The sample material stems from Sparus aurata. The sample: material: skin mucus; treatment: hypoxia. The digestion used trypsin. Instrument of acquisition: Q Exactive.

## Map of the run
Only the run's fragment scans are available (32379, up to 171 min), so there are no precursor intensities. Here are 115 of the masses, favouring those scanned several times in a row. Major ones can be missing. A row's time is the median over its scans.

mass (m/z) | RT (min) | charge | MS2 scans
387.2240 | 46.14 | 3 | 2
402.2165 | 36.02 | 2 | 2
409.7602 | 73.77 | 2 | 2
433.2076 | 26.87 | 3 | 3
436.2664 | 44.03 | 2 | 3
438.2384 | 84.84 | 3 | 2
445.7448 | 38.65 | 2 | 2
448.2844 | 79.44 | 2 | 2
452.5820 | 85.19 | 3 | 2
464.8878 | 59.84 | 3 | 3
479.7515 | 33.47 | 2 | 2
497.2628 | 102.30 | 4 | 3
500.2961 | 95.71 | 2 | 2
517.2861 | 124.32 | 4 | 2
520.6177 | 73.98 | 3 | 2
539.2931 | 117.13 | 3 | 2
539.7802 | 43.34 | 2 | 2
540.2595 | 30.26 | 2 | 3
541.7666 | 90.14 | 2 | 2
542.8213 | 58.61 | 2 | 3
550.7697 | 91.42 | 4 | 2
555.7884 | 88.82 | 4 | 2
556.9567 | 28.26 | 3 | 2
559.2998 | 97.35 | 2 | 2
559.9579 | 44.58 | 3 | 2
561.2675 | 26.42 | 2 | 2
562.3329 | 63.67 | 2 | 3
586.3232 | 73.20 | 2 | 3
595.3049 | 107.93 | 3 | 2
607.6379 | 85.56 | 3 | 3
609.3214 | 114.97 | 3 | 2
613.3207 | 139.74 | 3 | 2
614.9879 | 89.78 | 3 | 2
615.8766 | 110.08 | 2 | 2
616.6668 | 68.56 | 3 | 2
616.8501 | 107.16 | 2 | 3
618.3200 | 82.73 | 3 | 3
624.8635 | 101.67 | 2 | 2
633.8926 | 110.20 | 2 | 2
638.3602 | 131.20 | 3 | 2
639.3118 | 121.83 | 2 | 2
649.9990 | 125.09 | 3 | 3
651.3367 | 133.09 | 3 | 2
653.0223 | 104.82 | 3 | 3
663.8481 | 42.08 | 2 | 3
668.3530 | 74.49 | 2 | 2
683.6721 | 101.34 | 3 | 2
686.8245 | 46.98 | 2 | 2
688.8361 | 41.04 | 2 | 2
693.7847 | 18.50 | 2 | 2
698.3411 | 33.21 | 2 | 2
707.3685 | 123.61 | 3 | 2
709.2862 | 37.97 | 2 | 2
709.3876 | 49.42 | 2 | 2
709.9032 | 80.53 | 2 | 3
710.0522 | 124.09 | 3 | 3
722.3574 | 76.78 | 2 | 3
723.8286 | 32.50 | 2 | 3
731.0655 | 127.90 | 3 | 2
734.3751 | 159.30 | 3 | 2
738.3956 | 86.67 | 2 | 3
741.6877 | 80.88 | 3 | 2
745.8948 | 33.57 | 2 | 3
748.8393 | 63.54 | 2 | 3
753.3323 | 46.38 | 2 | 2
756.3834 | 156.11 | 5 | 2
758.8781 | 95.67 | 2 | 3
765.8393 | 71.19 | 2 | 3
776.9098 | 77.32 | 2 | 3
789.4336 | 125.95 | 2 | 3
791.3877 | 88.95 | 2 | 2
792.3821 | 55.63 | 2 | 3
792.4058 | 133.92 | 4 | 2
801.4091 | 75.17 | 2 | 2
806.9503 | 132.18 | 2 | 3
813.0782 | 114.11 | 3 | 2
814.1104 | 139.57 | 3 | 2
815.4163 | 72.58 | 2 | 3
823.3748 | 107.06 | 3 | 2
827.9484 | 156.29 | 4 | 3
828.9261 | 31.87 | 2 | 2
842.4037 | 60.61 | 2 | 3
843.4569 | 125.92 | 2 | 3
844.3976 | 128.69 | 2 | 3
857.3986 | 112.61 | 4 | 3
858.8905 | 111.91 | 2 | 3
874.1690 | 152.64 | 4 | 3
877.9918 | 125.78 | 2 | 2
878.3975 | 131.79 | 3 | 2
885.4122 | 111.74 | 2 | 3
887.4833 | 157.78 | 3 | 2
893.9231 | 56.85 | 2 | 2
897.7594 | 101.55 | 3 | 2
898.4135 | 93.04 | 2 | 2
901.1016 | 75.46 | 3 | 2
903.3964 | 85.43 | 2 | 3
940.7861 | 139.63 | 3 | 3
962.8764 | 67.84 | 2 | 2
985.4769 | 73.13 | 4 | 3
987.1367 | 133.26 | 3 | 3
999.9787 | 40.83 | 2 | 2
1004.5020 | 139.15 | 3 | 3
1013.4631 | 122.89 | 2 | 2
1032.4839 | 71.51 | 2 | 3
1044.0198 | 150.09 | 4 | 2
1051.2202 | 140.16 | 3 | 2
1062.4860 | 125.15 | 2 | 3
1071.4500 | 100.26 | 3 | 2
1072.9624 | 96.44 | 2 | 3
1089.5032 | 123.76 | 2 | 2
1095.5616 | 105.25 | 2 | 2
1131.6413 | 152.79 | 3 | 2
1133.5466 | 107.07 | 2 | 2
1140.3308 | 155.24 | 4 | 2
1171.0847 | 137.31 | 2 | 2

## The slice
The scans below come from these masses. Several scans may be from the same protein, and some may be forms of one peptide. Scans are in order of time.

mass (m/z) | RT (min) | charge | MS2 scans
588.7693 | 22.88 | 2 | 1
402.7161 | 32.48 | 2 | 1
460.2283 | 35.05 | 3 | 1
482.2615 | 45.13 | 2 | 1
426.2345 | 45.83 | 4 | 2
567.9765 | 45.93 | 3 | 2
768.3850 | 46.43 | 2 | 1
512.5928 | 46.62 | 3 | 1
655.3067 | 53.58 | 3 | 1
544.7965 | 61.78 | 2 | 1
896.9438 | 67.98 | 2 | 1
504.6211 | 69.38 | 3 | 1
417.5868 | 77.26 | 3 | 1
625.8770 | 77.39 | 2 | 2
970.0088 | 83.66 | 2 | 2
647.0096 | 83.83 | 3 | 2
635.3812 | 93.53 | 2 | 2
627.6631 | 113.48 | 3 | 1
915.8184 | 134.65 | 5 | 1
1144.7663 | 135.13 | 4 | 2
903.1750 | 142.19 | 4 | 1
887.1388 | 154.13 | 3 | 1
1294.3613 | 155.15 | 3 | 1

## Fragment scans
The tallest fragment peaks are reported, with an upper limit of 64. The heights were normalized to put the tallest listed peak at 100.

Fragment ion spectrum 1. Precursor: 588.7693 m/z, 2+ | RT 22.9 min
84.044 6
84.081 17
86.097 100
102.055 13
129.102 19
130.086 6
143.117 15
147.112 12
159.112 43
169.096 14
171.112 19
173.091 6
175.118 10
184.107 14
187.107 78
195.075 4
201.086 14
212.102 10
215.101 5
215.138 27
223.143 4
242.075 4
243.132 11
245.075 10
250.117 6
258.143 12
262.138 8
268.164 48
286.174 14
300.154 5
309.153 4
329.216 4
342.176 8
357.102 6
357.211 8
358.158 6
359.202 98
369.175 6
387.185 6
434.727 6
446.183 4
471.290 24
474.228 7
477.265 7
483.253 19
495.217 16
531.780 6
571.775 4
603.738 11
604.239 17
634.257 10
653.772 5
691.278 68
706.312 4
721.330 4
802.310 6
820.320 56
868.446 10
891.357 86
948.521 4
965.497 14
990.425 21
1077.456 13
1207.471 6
Ion assignments:
  359.202 y3
  891.357 y8
  187.107 b2
  691.278 y6
  820.320 y7
  268.164 b3-18
  159.112 a2
  990.425 y9
  171.112 VA internal
  143.117 VA-28 internal
  169.096 b2-18
  286.174 b3
  201.086 AE internal
  1077.456 y10
  102.055 immonium E
  258.143 SVA internal
  634.257 y5
  175.118 y1
  357.211 b4
  342.176 y3-17
  474.228 y4
  387.185 SVAE internal
  84.044 immonium E-18
  173.091 AE-28 internal
  802.310 y7-18
  300.154 VAE internal
  446.183 y8^2
  329.216 a4
Candidate: VSVAEGC(cam)DPSR
Posterior probability: 0.99
Source protein: Filamin B (FLNB, A0A671XU40)
Probable second peptide in the scan: NPPPNADPNIK (2+, m/z 588.80): y1 147.112, b2 212.102, b3 309.153, y4 471.290, b7 706.312, y8 868.446, y9 965.497

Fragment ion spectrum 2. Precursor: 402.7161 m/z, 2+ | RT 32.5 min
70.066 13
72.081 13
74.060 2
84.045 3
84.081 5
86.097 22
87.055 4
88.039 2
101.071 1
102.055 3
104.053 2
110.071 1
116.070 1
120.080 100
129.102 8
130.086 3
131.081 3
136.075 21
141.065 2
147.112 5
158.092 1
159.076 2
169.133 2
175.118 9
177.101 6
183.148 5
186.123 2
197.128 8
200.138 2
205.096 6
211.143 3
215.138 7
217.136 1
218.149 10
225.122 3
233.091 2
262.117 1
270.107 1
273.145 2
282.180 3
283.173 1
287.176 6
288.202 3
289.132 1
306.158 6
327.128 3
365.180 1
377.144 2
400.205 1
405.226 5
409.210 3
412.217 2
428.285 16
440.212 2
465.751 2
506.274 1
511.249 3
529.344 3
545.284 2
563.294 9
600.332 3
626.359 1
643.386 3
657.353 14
Ion assignments:
  120.080 immonium F
  86.097 immonium L/I
  428.285 y4
  657.353 y7
  70.066 immonium P
  218.149 y2
  129.102 y1-18
  177.101 a2
  205.096 b2
  84.081 immonium K-17
  147.112 y1
  183.148 PI-28 internal
  130.086 y1-17
  327.128 GGDP internal
  600.332 y6
  211.143 PI internal
  282.180 PIA internal
  88.039 immonium D
  200.138 y2-18
  377.144 b4
  270.107 GDP internal
  262.117 b3
Candidate: FGGDPIAK
Posterior probability: 0.99
Source protein: Filamin B (FLNB, A0A671XU40)

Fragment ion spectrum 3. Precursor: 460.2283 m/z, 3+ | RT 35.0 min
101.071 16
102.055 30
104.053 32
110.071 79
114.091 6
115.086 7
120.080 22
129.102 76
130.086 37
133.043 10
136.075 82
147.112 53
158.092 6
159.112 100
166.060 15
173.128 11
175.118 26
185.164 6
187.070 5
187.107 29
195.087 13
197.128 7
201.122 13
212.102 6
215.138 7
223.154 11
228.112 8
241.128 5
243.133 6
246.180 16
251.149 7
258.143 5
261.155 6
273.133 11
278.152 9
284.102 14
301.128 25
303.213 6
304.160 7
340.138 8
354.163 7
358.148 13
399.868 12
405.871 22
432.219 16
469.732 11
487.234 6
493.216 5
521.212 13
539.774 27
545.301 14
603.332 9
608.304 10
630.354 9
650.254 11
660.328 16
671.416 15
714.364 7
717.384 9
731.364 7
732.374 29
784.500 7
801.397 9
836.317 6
Ion assignments:
  136.075 immonium Y
  110.071 immonium H
  129.102 y1-18
  147.112 y1
  130.086 y1-17
  104.053 immonium M
  539.774 y9^2
  301.128 b2
  120.080 immonium F
  405.871 y10^3
  101.071 immonium Q
  273.133 a2
  608.304 y10^2
  278.152 y2
  354.163 y6-17^2
  487.234 b8^2
Candidate: YHTRPNFGQMK
Posterior probability: 0.99
Source protein: Filamin B (FLNB, A0A671XU40)

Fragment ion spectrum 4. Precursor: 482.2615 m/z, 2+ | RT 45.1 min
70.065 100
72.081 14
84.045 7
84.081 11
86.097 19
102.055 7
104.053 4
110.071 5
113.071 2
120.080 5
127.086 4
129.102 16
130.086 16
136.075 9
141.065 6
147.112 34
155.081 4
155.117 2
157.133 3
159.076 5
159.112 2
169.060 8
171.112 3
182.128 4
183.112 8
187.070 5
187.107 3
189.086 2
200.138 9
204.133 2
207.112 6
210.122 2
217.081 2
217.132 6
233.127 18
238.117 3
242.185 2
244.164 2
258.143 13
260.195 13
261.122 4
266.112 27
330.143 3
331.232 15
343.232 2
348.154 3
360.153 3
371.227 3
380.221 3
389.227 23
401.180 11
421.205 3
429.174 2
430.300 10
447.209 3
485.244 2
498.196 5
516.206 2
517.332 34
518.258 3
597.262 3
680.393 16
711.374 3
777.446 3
Ion assignments:
  70.065 immonium P
  147.112 y1
  517.332 y5
  266.112 b3-18
  389.227 y7^2
  86.097 immonium L/I
  233.127 PY-28 internal
  130.086 y1-17
  680.393 y6
  129.102 y1-18
  331.232 y3
  72.081 immonium V
  260.195 y2
  258.143 SVA internal
  84.081 immonium K-17
  430.300 y4
  136.075 immonium Y
  169.060 b2-18
  102.055 a1
  84.045 immonium E-18
  159.076 a2
  187.070 b2
  127.086 GP-28 internal
  155.081 GP internal
  261.122 PY internal
  187.107 SV internal
  777.446 y7
  518.258 PYSVA internal
  421.205 YSVA internal
  330.143 PYS-18 internal
  348.154 PYS internal
  380.221 y7-18^2
  371.227 SVAI internal
  171.112 VA internal
  516.206 b5-18
  429.174 b4-18
  159.112 SV-28 internal
  242.185 y2-18
Candidate: EGPYSVAIK
Posterior probability: 0.99
Source protein: Filamin B (FLNB, A0A671XU40)

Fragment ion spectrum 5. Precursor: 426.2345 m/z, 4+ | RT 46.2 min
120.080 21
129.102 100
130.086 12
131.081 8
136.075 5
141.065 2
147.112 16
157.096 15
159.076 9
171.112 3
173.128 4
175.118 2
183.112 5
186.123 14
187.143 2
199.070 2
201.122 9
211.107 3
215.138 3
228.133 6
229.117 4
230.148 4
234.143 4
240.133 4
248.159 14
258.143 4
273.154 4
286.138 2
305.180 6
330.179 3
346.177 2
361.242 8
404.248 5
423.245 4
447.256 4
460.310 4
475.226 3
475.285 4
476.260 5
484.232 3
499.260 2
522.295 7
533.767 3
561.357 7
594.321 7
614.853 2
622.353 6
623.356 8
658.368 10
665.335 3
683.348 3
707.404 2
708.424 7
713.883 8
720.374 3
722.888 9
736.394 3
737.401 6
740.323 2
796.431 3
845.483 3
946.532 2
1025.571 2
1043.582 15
Ion assignments:
  129.102 y1-18
  120.080 immonium F
  147.112 y1
  1043.582 y9
  248.159 y2
  130.086 y1-17
  658.368 y12^2
  722.888 y13^2
  159.076 b2
  713.883 y13-18^2
  131.081 a2
  361.242 y3
  561.357 y5
  708.424 y6
  522.295 y9^2
  230.148 a3
  423.245 y7^2
  460.310 y4
  273.154 SGK internal
  240.133 b3-18
  258.143 b3
  845.483 y7
  683.348 PTHFTV internal
  614.853 y11^2
  1025.571 y9-18
  141.065 b2-18
  286.138 GVE internal
  946.532 y8
Candidate: TGVESGKPTHFTVLTK
Posterior probability: 0.99
Source protein: Filamin B (FLNB, A0A671XU40)

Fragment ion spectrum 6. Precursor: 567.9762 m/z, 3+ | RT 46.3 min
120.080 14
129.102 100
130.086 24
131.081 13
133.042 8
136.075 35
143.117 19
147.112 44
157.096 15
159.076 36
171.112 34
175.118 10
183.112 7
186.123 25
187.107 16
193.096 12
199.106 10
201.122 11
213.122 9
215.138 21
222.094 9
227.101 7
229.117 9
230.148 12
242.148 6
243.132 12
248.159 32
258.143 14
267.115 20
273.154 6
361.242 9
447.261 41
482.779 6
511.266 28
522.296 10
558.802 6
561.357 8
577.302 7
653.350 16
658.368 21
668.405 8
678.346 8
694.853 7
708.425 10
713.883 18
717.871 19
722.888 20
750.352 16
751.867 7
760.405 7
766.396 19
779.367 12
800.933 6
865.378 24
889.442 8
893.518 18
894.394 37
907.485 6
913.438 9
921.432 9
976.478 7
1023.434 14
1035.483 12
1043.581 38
The same neutral mass as scan 5, in a different charge state and at about the same time. Shared peaks include that scan's y2, y3, y5, y6, y9, y9^2, y12^2 and y13^2.
Ion assignments:
  129.102 y1-18
  147.112 y1
  1043.581 y9
  159.076 b2
  248.159 y2
  130.086 y1-17
  658.368 y12^2
  722.888 y13^2
  713.883 y13-18^2
  258.143 b3
  120.080 immonium F
  131.081 a2
  230.148 a3
  522.296 y9^2
  708.425 y6
  361.242 y3
  561.357 y5
  976.478 b10-18
  800.933 y15^2
  273.154 SGK internal
Candidate: TGVESGKPTHFTVLTK
Posterior probability: 0.99
Source protein: Filamin B (FLNB, A0A671XU40)

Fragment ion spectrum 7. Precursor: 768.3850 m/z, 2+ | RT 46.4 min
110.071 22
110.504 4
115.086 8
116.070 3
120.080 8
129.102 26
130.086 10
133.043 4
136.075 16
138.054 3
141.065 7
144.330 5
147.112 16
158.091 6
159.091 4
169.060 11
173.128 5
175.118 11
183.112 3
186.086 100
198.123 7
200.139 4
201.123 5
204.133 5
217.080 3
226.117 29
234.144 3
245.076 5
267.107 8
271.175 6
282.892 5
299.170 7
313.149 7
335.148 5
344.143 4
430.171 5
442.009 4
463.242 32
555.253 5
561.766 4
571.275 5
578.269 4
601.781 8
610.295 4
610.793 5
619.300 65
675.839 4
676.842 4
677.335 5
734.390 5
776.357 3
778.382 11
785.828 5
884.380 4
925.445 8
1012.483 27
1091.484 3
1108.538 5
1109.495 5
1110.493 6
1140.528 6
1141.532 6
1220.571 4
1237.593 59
Ion assignments:
  186.086 b2
  619.300 y10^2
  1237.593 y10
  463.242 y3
  226.117 PQ internal
  1012.483 y8
  129.102 y1-18
  147.112 y1
  778.382 y6
  169.060 b2-17
  130.086 y1-17
  925.445 y7
  120.080 immonium F
  299.170 b3
  198.123 PQ-28 internal
  313.149 PQS internal
  158.091 a2
  271.175 a3
  201.123 TV internal
  173.128 TV-28 internal
  610.793 y10-18^2 iso1
  677.335 y5
  133.043 immonium C(cam)
  1220.571 y10-17
  561.766 y9-18^2
  578.269 y4
  610.295 y10-18^2
  675.839 y11^2
  183.112 TV-18 internal
Candidate: ANIPQSFTVDC(cam)RK
Posterior probability: 0.99
Source protein: Filamin B (FLNB, A0A671XU40)

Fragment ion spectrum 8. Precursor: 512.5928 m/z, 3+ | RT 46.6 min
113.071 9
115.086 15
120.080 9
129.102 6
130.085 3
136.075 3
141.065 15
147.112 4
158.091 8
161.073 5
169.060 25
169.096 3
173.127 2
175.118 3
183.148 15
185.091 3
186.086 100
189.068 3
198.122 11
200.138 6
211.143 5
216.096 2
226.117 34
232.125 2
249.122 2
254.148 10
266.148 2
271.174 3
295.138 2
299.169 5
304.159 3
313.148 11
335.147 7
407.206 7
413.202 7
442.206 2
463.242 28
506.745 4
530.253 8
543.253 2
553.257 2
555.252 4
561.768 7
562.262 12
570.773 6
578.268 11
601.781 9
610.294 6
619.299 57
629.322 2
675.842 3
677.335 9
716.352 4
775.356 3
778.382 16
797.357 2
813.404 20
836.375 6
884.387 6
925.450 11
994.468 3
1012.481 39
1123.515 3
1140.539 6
Same neutral mass as scan 7, at another charge and at about the same time. Shared peaks include that scan's y3, y4, y5, y6, y7, y8, y10^2 and y11^2.
Ion assignments:
  186.086 b2
  619.299 y10^2
  1012.481 y8
  226.117 PQ internal
  463.242 y3
  169.060 b2-17
  778.382 y6
  183.148 IP-28 internal
  562.262 y9-17^2
  925.450 y7
  198.122 PQ-28 internal
  313.148 PQS internal
  578.268 y4
  120.080 immonium F
  677.335 y5
  158.091 a2
  413.202 y10^3
  561.768 y9-18^2
  1140.539 y9
  129.102 y1-18
  570.773 y9^2
  610.294 y10-18^2
  299.169 b3
  211.143 IP internal
  147.112 y1
  506.745 y8^2
  675.842 y11^2
  1123.515 y9-17
  271.174 a3
  994.468 y8-18
  130.085 y1-17
  295.138 PQS-18 internal
  232.125 y3^2
  216.096 QS internal
  249.122 FT internal
Candidate: ANIPQSFTVDC(cam)RK
Posterior probability: 0.99
Source protein: Filamin B (FLNB, A0A671XU40)

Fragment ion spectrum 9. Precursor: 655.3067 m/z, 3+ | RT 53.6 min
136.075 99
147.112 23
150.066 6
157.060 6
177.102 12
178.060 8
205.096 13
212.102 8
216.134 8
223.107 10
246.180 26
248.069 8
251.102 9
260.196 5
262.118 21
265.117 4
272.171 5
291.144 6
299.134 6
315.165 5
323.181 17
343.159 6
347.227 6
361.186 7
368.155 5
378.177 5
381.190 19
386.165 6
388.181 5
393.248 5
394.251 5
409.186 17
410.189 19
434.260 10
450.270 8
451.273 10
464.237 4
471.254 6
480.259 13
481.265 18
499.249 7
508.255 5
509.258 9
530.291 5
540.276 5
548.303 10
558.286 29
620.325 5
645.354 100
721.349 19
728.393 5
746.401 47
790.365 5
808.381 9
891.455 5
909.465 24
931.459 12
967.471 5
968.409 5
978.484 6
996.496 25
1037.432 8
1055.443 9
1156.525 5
Ion assignments:
  645.354 y6
  136.075 immonium Y
  746.401 y7
  558.286 b6
  996.496 y9
  909.465 y8
  147.112 y1
  721.349 b7
  323.181 y6^2
  223.107 b5^2
  434.260 y4
  548.303 y5
  1055.443 b10
  808.381 b8
  251.102 YS internal
  212.102 PN internal
  216.134 b2
  248.069 SC(cam) internal
  1037.432 b10-18
  499.249 PNSSL internal
  299.134 PNS internal
  978.484 y9-18
  386.165 PNSS internal
  343.159 GDGL internal
  347.227 y3
  790.365 b8-18
  891.455 y8-18
  388.181 b4
  1156.525 y10
  540.276 b6-18
  968.409 b9
  530.291 y5-18
  728.393 y7-18
  260.196 y2
  265.117 YT internal
Candidate: SKGDGLYSC(cam)SYTPNSSLK
Posterior probability: 0.99
Source protein: Filamin B (FLNB, A0A671XU40)

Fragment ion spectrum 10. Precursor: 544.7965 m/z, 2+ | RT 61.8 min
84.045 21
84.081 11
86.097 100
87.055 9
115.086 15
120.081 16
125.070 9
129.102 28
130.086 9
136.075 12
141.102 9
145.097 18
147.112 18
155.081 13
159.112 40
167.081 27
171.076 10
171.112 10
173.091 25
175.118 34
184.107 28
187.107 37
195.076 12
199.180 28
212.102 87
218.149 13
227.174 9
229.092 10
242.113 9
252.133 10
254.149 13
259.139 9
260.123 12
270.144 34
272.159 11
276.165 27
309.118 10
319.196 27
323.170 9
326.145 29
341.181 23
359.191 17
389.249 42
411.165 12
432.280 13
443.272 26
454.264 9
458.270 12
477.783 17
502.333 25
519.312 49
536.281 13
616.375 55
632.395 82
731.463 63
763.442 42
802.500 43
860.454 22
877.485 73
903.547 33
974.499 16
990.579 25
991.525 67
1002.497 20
Ion assignments:
  86.097 immonium L/I
  212.102 b2
  877.485 y7
  991.525 y8
  616.375 y5
  763.442 y6
  389.249 y3
  175.118 y1
  326.145 b3
  184.107 a2
  199.180 II-28 internal
  276.165 y2
  502.333 y4
  860.454 y7-17
  120.081 immonium F
  974.499 y8-17
  536.281 parent-17^2
  195.076 b2-17
  309.118 b3-17
  229.092 NN internal
  227.174 II internal
  87.055 immonium N
  259.139 y2-17
Candidate: PNNFNIITR
Posterior probability: 0.99
Source protein: Filamin B (FLNB, A0A671XU40)

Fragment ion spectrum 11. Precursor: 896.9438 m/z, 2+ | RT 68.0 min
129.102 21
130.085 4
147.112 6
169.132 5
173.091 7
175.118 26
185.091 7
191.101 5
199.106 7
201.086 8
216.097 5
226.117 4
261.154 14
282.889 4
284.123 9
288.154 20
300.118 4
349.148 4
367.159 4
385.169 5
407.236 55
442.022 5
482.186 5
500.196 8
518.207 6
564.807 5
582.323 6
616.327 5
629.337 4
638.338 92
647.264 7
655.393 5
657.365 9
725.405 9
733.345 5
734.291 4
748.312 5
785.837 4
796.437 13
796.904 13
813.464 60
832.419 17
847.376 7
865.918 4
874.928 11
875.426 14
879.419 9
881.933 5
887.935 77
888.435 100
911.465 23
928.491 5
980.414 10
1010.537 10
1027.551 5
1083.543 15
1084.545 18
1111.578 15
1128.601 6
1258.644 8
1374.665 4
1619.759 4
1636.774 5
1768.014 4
Ion assignments:
  888.435 parent-17^2
  638.338 y11^2
  887.935 parent-18^2
  813.464 y7
  175.118 y1
  911.465 y8-17
  832.419 y15^2
  1111.578 y10-17
  796.904 y14^2
  796.437 y7-17
  980.414 b9
  1010.537 y9-17
  284.123 b3-18
  725.405 y6-17
  500.196 b5-18
  201.086 b2
  1258.644 y11-17
  847.376 b8-18
  185.091 SP internal
  173.091 a2
  647.264 b6-18
  518.207 b5
  1128.601 y10
  748.312 b7-18
  655.393 y5
  385.169 b4-18
  564.807 y10^2
  1027.551 y9
  928.491 y8
  629.337 y11-18^2
Candidate: EATTDFTVDASPLNRR
Posterior probability: 0.99
Source protein: Filamin B (FLNB, A0A671XU40)

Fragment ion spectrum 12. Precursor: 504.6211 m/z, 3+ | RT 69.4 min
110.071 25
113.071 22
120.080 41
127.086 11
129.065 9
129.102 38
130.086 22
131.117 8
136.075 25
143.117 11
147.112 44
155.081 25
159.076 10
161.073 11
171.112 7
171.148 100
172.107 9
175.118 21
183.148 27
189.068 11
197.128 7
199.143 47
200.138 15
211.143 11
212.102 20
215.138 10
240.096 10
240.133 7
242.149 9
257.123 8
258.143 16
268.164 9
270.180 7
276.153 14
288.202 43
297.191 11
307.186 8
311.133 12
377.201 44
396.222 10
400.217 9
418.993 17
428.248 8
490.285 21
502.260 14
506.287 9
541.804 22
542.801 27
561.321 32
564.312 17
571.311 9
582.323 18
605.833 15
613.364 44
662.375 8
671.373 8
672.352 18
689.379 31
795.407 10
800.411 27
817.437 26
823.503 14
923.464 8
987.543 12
Ion assignments:
  171.148 a2
  199.143 b2
  147.112 y1
  377.201 y3
  129.102 y1-18
  561.321 y5
  689.379 y6
  800.411 y7-17
  542.801 y10^2
  817.437 y7
  155.081 GP internal
  130.086 y1-17
  490.285 y4
  212.102 GPG internal
  582.323 b7
  672.352 y6-17
  564.312 b7-18
  258.143 y2-18
  276.153 y2
  987.543 y9
  127.086 GP-28 internal
  143.117 VA-28 internal
  159.076 TG internal
  396.222 PGLQ internal
  215.138 LT internal
  268.164 PGL internal
  242.149 LQ internal
  400.217 y7-18^2
  571.311 y11^2
  671.373 y6-18
  428.248 b5
  257.123 QQ internal
  171.112 VA internal
  270.180 b3
  197.128 LT-18 internal
Candidate: VVATGPGLQQALTEK
Posterior probability: 0.99
Source protein: Filamin B (FLNB, A0A671XU40)

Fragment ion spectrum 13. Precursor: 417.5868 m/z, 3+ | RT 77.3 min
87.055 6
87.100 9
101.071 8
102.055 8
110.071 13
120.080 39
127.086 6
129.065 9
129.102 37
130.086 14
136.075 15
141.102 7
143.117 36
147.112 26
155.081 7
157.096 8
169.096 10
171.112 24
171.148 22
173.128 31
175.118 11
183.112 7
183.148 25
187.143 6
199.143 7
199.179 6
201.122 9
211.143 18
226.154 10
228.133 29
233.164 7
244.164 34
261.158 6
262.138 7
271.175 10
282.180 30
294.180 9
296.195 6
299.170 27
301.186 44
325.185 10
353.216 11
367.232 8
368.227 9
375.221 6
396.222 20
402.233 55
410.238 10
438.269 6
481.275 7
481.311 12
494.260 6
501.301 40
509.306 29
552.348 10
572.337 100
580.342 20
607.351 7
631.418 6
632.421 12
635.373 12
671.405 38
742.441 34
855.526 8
Ion assignments:
  572.337 y6
  402.233 y4
  301.186 y3
  501.301 y5
  671.405 y7
  129.102 y1-18
  143.117 VA-28 internal
  244.164 y2
  742.441 y8
  173.128 VT-28 internal
  282.180 APL internal
  509.306 b6
  228.133 b3
  299.170 b4
  147.112 y1
  183.148 PL-28 internal
  171.112 VA internal
  396.222 b5
  580.342 b7
  211.143 PL internal
  130.086 y1-17
  481.311 a6
  353.216 APLA internal
  169.096 AP internal
  226.154 y2-18
  271.175 a4
  325.185 GVAP internal
  552.348 a7
  201.122 VT internal
  368.227 a5
  129.065 b2
  101.071 a2
  855.526 y9
  157.096 GV internal
  141.102 AP-28 internal
  155.081 GP internal
  183.112 VT-18 internal
  127.086 GP-28 internal
Candidate: AGVAPLAVAVTGPK
Posterior probability: 0.99
Source protein: Filamin B (FLNB, A0A671XU40)

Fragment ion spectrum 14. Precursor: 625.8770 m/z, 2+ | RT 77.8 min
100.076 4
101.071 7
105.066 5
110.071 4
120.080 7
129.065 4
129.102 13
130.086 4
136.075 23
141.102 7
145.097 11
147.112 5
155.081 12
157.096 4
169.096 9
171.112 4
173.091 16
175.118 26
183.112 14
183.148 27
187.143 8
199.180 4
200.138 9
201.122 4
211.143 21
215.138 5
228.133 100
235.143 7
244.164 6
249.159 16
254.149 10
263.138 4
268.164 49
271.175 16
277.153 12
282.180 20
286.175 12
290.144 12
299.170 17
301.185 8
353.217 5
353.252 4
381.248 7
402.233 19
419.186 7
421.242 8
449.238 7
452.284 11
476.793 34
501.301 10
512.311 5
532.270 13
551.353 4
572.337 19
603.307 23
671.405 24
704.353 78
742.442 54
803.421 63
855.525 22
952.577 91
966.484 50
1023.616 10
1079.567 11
Same neutral mass as scan 13, at another charge. The peaks in common include scan 13's y2, y3, y4, y5, y6, y7, y8 and y9.
Ion assignments:
  228.133 b3
  952.577 y10
  742.442 y8
  268.164 VAP internal
  476.793 y10^2
  671.405 y7
  855.525 y9
  282.180 APL internal
  402.233 y4
  572.337 y6
  299.170 b4
  271.175 a4
  129.102 y1-18
  452.284 PLAVA internal
  1023.616 y11
  501.301 y5
  200.138 a3
  301.185 y3
  381.248 VAPL internal
  101.071 a2
  244.164 y2
  353.217 APLA internal
  147.112 y1
  512.311 y11^2
  551.353 PLAVAV internal
  129.065 b2
  130.086 y1-17
Candidate: AGVAPLAVAVTGPK
Posterior probability: 0.99
Source protein: Filamin B (FLNB, A0A671XU40)
Probable second peptide in the scan: ATLYVTAIEDR (2+, m/z 626.33): b2 173.091, y1 175.118, b3 286.175, y2 290.144, y3 419.186, b4 449.238, y4 532.270, y5 603.307, y6 704.353, y7 803.421, y8 966.484, y9 1079.567

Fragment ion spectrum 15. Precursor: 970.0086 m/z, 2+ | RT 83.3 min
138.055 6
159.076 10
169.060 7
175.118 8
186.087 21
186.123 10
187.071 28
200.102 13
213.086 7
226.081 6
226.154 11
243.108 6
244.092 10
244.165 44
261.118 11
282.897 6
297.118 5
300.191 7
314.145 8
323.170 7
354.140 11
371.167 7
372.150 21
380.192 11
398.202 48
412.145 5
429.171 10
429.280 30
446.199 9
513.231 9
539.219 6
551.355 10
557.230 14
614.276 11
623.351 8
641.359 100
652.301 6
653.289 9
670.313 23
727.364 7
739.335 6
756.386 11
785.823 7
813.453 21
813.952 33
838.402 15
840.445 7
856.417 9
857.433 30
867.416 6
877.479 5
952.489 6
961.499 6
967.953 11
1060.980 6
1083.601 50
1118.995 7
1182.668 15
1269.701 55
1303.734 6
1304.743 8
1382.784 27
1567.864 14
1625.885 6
Ion assignments:
  641.359 y6
  1269.701 y12
  1083.601 y10
  398.202 PDGK internal
  244.165 y2
  429.280 y4
  857.433 y8
  187.071 b2
  1382.784 y13
  670.313 b7
  372.150 b4
  186.087 GQ internal
  838.402 b9-18
  1182.668 y11
  1567.864 y15
  557.230 b6
  226.154 y2-18
  756.386 y7
  354.140 b4-18
  244.092 b3
  186.123 GK internal
  159.076 a2
  429.171 b5
  653.289 b7-17
  856.417 b9
  314.145 QGQ internal
  623.351 y6-18
  213.086 DP internal
  300.191 LSV internal
  169.060 b2-18
  371.167 GQGQ internal
  539.219 b6-18
  652.301 b7-18
  961.499 parent-17^2
  226.081 b3-18
  739.335 b8-18
  243.108 GQG internal
  412.145 b5-17
Candidate: DAGQGQLSVLITDPDGKPK
Posterior probability: 0.99
Source protein: Filamin B (FLNB, A0A671XU40)

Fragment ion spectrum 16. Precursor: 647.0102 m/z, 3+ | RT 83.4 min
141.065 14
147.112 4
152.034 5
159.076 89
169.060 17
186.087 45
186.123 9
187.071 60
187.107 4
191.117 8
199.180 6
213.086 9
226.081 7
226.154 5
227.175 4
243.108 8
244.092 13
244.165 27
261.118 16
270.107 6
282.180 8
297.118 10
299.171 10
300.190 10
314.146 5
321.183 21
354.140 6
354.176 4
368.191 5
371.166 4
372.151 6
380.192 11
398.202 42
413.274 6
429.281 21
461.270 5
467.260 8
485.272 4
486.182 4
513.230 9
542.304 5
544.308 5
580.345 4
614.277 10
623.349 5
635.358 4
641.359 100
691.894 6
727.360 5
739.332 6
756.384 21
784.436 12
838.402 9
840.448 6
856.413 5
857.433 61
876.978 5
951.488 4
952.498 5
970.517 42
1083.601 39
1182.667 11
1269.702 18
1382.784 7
The same neutral mass as scan 15, in a different charge state and at about the same time. Recurring here: that scan's y4, y6, y7, y8, y10, y11, y12 and y13.
Ion assignments:
  641.359 y6
  159.076 a2
  857.433 y8
  187.071 b2
  186.087 GQ internal
  398.202 PDGK internal
  970.517 y9
  1083.601 y10
  244.165 y2
  429.281 y4
  321.183 y6^2
  756.384 y7
  1269.702 y12
  169.060 b2-18
  244.092 b3
  784.436 y15^2
  1182.667 y11
  299.171 GQL internal
  300.190 LSV internal
  838.402 b9-18
  186.123 GK internal
  213.086 DP internal
  282.180 LSV-18 internal
  243.108 GQG internal
  1382.784 y13
  226.081 b3-18
  413.274 LSVL internal
  199.180 LI-28 internal
  354.140 b4-18
  739.332 b8-18
  691.894 y13^2
  270.107 PDG internal
  372.151 b4
  856.413 b9
  314.146 QGQ internal
  226.154 y2-18
  876.978 y17^2
  623.349 y6-18
  952.498 y9-18
  544.308 y5
  542.304 y10^2
  147.112 y1
  635.358 y12^2
  371.166 GQGQ internal
  227.175 LI internal
  187.107 SV internal
  951.488 b10-18
Candidate: DAGQGQLSVLITDPDGKPK
Posterior probability: 0.99
Source protein: Filamin B (FLNB, A0A671XU40)

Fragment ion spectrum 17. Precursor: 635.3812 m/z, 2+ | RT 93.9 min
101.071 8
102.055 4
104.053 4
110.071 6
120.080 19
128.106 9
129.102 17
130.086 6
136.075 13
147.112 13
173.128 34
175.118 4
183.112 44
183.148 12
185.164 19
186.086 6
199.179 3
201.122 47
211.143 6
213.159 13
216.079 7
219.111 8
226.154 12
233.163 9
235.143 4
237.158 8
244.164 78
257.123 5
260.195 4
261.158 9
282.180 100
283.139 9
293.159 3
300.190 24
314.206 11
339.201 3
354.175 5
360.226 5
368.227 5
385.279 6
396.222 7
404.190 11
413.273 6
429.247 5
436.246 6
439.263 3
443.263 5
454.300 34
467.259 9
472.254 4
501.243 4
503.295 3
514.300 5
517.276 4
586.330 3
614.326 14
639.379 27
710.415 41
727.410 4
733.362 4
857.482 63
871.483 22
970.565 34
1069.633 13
Ion assignments:
  282.180 b3-18
  244.164 y2
  857.482 y8
  201.122 b2
  183.112 b2-18
  710.415 y7
  454.300 y4
  173.128 a2
  970.565 y9
  639.379 y6
  300.190 b3
  185.164 VL-28 internal
  120.080 immonium F
  129.102 y1-18
  147.112 y1
  213.159 VL internal
  1069.633 y10
  183.148 PI-28 internal
  226.154 y2-18
  404.190 FAGQ internal
  314.206 TVL internal
  233.163 LF-28 internal
  261.158 LF internal
  283.139 GQP internal
  101.071 immonium Q
  219.111 FA internal
  396.222 GQPI internal
  385.279 a4
  211.143 PI internal
  130.086 y1-17
  413.273 b4
  186.086 GQ internal
  257.123 AGQ internal
  429.247 y8^2
  360.226 VLF internal
  354.175 AGQP internal
  339.201 QPI internal
Candidate: VTVLFAGQPIPK
Posterior probability: 0.99
Source protein: Filamin B (FLNB, A0A671XU40)

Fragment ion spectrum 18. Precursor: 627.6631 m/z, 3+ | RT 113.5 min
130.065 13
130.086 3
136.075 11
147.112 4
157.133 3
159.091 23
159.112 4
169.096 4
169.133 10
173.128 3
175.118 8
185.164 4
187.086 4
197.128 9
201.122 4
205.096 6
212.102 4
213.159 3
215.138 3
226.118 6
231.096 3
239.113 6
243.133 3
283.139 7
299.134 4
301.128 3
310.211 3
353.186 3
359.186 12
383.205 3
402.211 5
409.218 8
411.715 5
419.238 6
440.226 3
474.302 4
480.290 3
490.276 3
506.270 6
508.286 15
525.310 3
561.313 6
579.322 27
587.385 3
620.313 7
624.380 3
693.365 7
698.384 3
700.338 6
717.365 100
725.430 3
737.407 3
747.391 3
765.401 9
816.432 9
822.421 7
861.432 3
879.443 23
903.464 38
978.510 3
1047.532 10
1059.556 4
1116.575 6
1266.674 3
Ion assignments:
  717.365 y6
  903.464 y8
  579.322 b6
  879.443 b9
  159.091 immonium W
  508.286 b5
  359.186 y6^2
  1047.532 b11-18
  169.133 VP-28 internal
  816.432 y7
  197.128 VP internal
  765.401 b7
  175.118 y1
  409.218 b4
  620.313 y5
  822.421 b8
  700.338 y6-17
  239.113 b2
  1116.575 y11
  506.270 y4
  561.313 b6-18
  419.238 y3
  411.715 b8^2
  402.211 y3-17
  212.102 PN internal
  201.122 TV internal
  1059.556 y10
  299.134 PNS internal
  747.391 b7-18
  978.510 b10
  861.432 b9-18
  173.128 TV-28 internal
  480.290 a5
  440.226 b9^2
  301.128 WGG internal
  383.205 b7^2
  490.276 b5-18
  737.407 a7
Candidate: HTVAVAWGGVSVPNSPFR
Posterior probability: 0.99
Source protein: Filamin B (FLNB, A0A671XU40)

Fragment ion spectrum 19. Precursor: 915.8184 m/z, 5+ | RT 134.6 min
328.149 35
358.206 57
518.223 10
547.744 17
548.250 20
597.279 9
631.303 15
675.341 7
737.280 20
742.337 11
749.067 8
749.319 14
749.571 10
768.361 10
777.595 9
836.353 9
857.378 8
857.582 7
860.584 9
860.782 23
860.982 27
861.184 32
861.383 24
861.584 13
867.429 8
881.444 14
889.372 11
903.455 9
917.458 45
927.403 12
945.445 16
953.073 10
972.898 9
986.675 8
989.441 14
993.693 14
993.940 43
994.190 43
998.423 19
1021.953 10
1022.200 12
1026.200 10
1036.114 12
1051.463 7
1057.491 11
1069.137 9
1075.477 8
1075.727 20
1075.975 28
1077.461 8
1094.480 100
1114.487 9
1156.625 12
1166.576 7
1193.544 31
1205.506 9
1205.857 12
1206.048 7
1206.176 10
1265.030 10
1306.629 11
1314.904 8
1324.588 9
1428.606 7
Ion assignments:
  1094.480 y10
  358.206 y3
  328.149 PTE internal
  861.184 y38^5 iso3
  1193.544 y11
  860.982 y38^5 iso2
  860.782 y38^5 iso1
  548.250 y10^2 iso1
  547.744 y10^2
  945.445 y17^2
  631.303 y6
  1057.491 y19^2
  1306.629 y12
  768.361 y7
  518.223 PGEYA internal
  1114.487 y29^3
  860.584 y38^5
  597.279 y11^2
  1324.588 y35^3
  1077.461 y10-17
Candidate: YLPTEPGEYAIHVTC(cam)DEEDIEHSPFMAHIVPDNHASDPNK
Posterior probability: 0.90
Source protein: Filamin B (FLNB, A0A671XU40)

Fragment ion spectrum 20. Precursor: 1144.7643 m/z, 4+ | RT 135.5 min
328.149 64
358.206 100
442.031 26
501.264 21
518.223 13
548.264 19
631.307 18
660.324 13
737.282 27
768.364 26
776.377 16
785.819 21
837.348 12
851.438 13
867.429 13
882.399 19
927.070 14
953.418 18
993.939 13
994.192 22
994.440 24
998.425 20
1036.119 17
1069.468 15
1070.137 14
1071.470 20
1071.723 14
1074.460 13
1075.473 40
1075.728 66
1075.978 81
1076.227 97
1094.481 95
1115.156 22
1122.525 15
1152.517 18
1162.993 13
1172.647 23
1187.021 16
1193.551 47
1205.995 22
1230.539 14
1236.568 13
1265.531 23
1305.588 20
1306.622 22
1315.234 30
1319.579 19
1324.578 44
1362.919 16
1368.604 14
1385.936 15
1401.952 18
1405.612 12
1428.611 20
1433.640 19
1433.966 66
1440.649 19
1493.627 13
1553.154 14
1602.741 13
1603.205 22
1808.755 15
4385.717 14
Ion assignments: nothing assigned
Candidate: no confident match

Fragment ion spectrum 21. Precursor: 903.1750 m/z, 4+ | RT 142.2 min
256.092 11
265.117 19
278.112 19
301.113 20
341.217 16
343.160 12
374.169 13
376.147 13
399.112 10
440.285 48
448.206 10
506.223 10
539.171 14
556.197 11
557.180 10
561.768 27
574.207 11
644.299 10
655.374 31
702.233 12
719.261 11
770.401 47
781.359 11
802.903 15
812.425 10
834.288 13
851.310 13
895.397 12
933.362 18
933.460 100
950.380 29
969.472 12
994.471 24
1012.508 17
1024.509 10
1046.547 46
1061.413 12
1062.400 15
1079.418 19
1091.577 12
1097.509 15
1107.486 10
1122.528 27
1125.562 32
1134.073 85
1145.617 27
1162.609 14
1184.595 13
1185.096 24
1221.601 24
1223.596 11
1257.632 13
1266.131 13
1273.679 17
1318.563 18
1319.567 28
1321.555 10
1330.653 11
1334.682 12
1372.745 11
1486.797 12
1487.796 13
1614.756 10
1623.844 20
Ion assignments:
  933.460 y8
  1134.073 y20^2
  440.285 y4
  770.401 y7
  1046.547 y9
  1125.562 y20-17^2
  655.374 y6
  950.380 b9
  1145.617 y10
  1185.096 y21^2 iso1
  301.113 b3
  1623.844 y14
  265.117 TY internal
  1079.418 b10
  278.112 YN internal
  933.362 b9-17
  1273.679 y11
  341.217 QVL internal
  1062.400 b10-17
  374.169 PFE internal
  1266.131 y22^2
  1184.595 y21^2
  834.288 b8-17
  851.310 b8
  1487.796 y13 iso1
  343.160 NVE internal
  1061.413 b10-18
  1486.797 y13
  1330.653 y23^2
  1372.745 y12
  574.207 b6
  556.197 b6-18
  719.261 b7-18
  506.223 YNVE internal
  557.180 b6-17
  812.425 y14^2
  399.112 b4-17
  644.299 PFENGV internal
Candidate: DNADGTYNVEYTPFENGVHNVQVLYDNTPVPK
Posterior probability: 0.99
Source protein: Filamin B (FLNB, A0A671XU40)

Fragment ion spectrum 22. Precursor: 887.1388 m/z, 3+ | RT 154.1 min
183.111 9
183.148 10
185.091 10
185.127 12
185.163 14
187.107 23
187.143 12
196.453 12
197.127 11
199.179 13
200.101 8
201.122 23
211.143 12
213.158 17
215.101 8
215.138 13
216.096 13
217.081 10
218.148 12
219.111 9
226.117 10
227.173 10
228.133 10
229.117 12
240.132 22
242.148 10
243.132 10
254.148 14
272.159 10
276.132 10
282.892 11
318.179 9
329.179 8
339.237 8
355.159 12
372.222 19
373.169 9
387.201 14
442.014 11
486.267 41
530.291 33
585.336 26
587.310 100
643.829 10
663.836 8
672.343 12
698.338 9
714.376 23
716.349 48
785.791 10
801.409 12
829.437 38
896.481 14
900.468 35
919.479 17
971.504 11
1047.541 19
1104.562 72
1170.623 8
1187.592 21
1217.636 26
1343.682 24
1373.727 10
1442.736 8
Ion assignments:
  587.310 y6
  1104.562 y11
  716.349 y7
  486.267 b5
  829.437 y8
  900.468 y9
  530.291 y5
  1217.636 y12
  585.336 b6
  1343.682 b14
  201.122 y2-17
  714.376 b7
  187.107 DV-28 internal
  240.132 b3
  1187.592 b12
  1047.541 y10
  213.158 VL internal
  896.481 b9-18
  254.148 IGT-18 internal
  387.201 b4
  185.163 VL-28 internal
  215.138 IE-28 internal
  216.096 SQ internal
  218.148 y2
  801.409 b8
  185.127 AI internal
  229.117 VE internal
  971.504 b10
  185.091 PS internal
  243.132 IE internal
  272.159 IGT internal
  1373.727 y14
  276.132 GFA internal
  217.081 ES internal
  698.338 y7-18
  318.179 AFV internal
  373.169 GTDV internal
  219.111 AF internal
  329.179 y3-17
  200.101 QA internal
  1442.736 b15
  215.101 DV internal
Candidate: PAAFVVESIGTDVGVLGFAIEGPSQAK
Posterior probability: 0.99
Source protein: Filamin B (FLNB, A0A671XU40)

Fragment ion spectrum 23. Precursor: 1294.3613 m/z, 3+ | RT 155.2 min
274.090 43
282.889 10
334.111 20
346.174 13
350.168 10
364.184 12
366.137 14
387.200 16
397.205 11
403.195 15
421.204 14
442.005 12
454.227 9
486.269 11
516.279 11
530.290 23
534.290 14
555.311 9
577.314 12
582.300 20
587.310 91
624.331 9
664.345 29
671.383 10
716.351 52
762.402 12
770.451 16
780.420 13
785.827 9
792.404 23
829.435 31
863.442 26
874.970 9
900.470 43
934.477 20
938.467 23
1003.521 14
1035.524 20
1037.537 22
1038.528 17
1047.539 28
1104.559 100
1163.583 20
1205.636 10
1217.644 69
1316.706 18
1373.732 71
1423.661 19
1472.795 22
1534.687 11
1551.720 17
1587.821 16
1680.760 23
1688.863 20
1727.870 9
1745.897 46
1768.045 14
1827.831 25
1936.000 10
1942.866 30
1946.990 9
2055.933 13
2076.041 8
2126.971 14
Against scan 22, the neutral mass is about 1221.67 Da heavier. Shared peaks include scan 22's y6, y7, y8, y9, y10, y11, y12 and y14.
Ion assignments:
  1104.559 y11
  587.310 y6
  1373.732 y14
  1217.644 y12
  716.351 y7
  1745.897 y18
  900.470 y9
  829.435 y8
  1047.539 y10
  530.290 y5
  938.467 b10
  1472.795 y15
  1037.537 b11
  1688.863 y17
  582.300 b6
  1316.706 y13
  1587.821 y16
  387.200 PAAF internal
  1003.521 b21-17^2
  397.205 PGLE internal
  486.269 PAAFV internal
  350.168 y7-17^2
  1936.000 b20
  454.227 PGLEG internal
  1727.870 y18-18
Candidate: AWGPGLEGGIVGKPAAFVVESIGTDVGVLGFAIEGPSQAK
Posterior probability: 0.90
Source protein: Filamin B (FLNB, A0A671XU40)

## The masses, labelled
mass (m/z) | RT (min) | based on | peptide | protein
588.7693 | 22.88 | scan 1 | VSVAEGC(cam)DPSR | FLNB
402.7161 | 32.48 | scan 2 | FGGDPIAK | FLNB
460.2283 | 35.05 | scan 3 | YHTRPNFGQMK | FLNB
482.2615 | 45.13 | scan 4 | EGPYSVAIK | FLNB
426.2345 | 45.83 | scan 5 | TGVESGKPTHFTVLTK | FLNB
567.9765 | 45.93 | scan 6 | TGVESGKPTHFTVLTK | FLNB
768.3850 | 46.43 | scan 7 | ANIPQSFTVDC(cam)RK | FLNB
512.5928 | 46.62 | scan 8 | ANIPQSFTVDC(cam)RK | FLNB
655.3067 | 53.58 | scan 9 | SKGDGLYSC(cam)SYTPNSSLK | FLNB
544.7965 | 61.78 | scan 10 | PNNFNIITR | FLNB
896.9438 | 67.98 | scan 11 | EATTDFTVDASPLNRR | FLNB
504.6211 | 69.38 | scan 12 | VVATGPGLQQALTEK | FLNB
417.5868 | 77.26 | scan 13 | AGVAPLAVAVTGPK | FLNB
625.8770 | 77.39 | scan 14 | AGVAPLAVAVTGPK | FLNB
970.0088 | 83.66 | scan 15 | DAGQGQLSVLITDPDGKPK | FLNB
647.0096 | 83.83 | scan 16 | DAGQGQLSVLITDPDGKPK | FLNB
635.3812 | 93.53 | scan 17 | VTVLFAGQPIPK | FLNB
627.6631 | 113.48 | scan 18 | HTVAVAWGGVSVPNSPFR | FLNB
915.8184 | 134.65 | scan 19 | YLPTEPGEYAIHVTC(cam)DEEDIEHSPFMAHIVPDNHASDPNK | FLNB
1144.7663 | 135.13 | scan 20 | unknown | -
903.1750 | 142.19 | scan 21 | DNADGTYNVEYTPFENGVHNVQVLYDNTPVPK | FLNB
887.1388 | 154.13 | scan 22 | PAAFVVESIGTDVGVLGFAIEGPSQAK | FLNB
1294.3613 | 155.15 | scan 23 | AWGPGLEGGIVGKPAAFVVESIGTDVGVLGFAIEGPSQAK | FLNB

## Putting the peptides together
- Scans 1, 2, 3, 4, 5, 6, 7, 8, 9, 10, 11, 12, 13, 14, 15, 16, 17, 18, 19, 21, 22 and 23: 18 peptides of Filamin B (FLNB, A0A671XU40). These scans cover residues 66-76, 326-337, 552-591, 606-645, 696-731, 856-871, 917-924, 1243-1258, 1281-1312, 1317-1351, 1434-1460, 1485-1493 and 1542-1560 of its 2605 residues.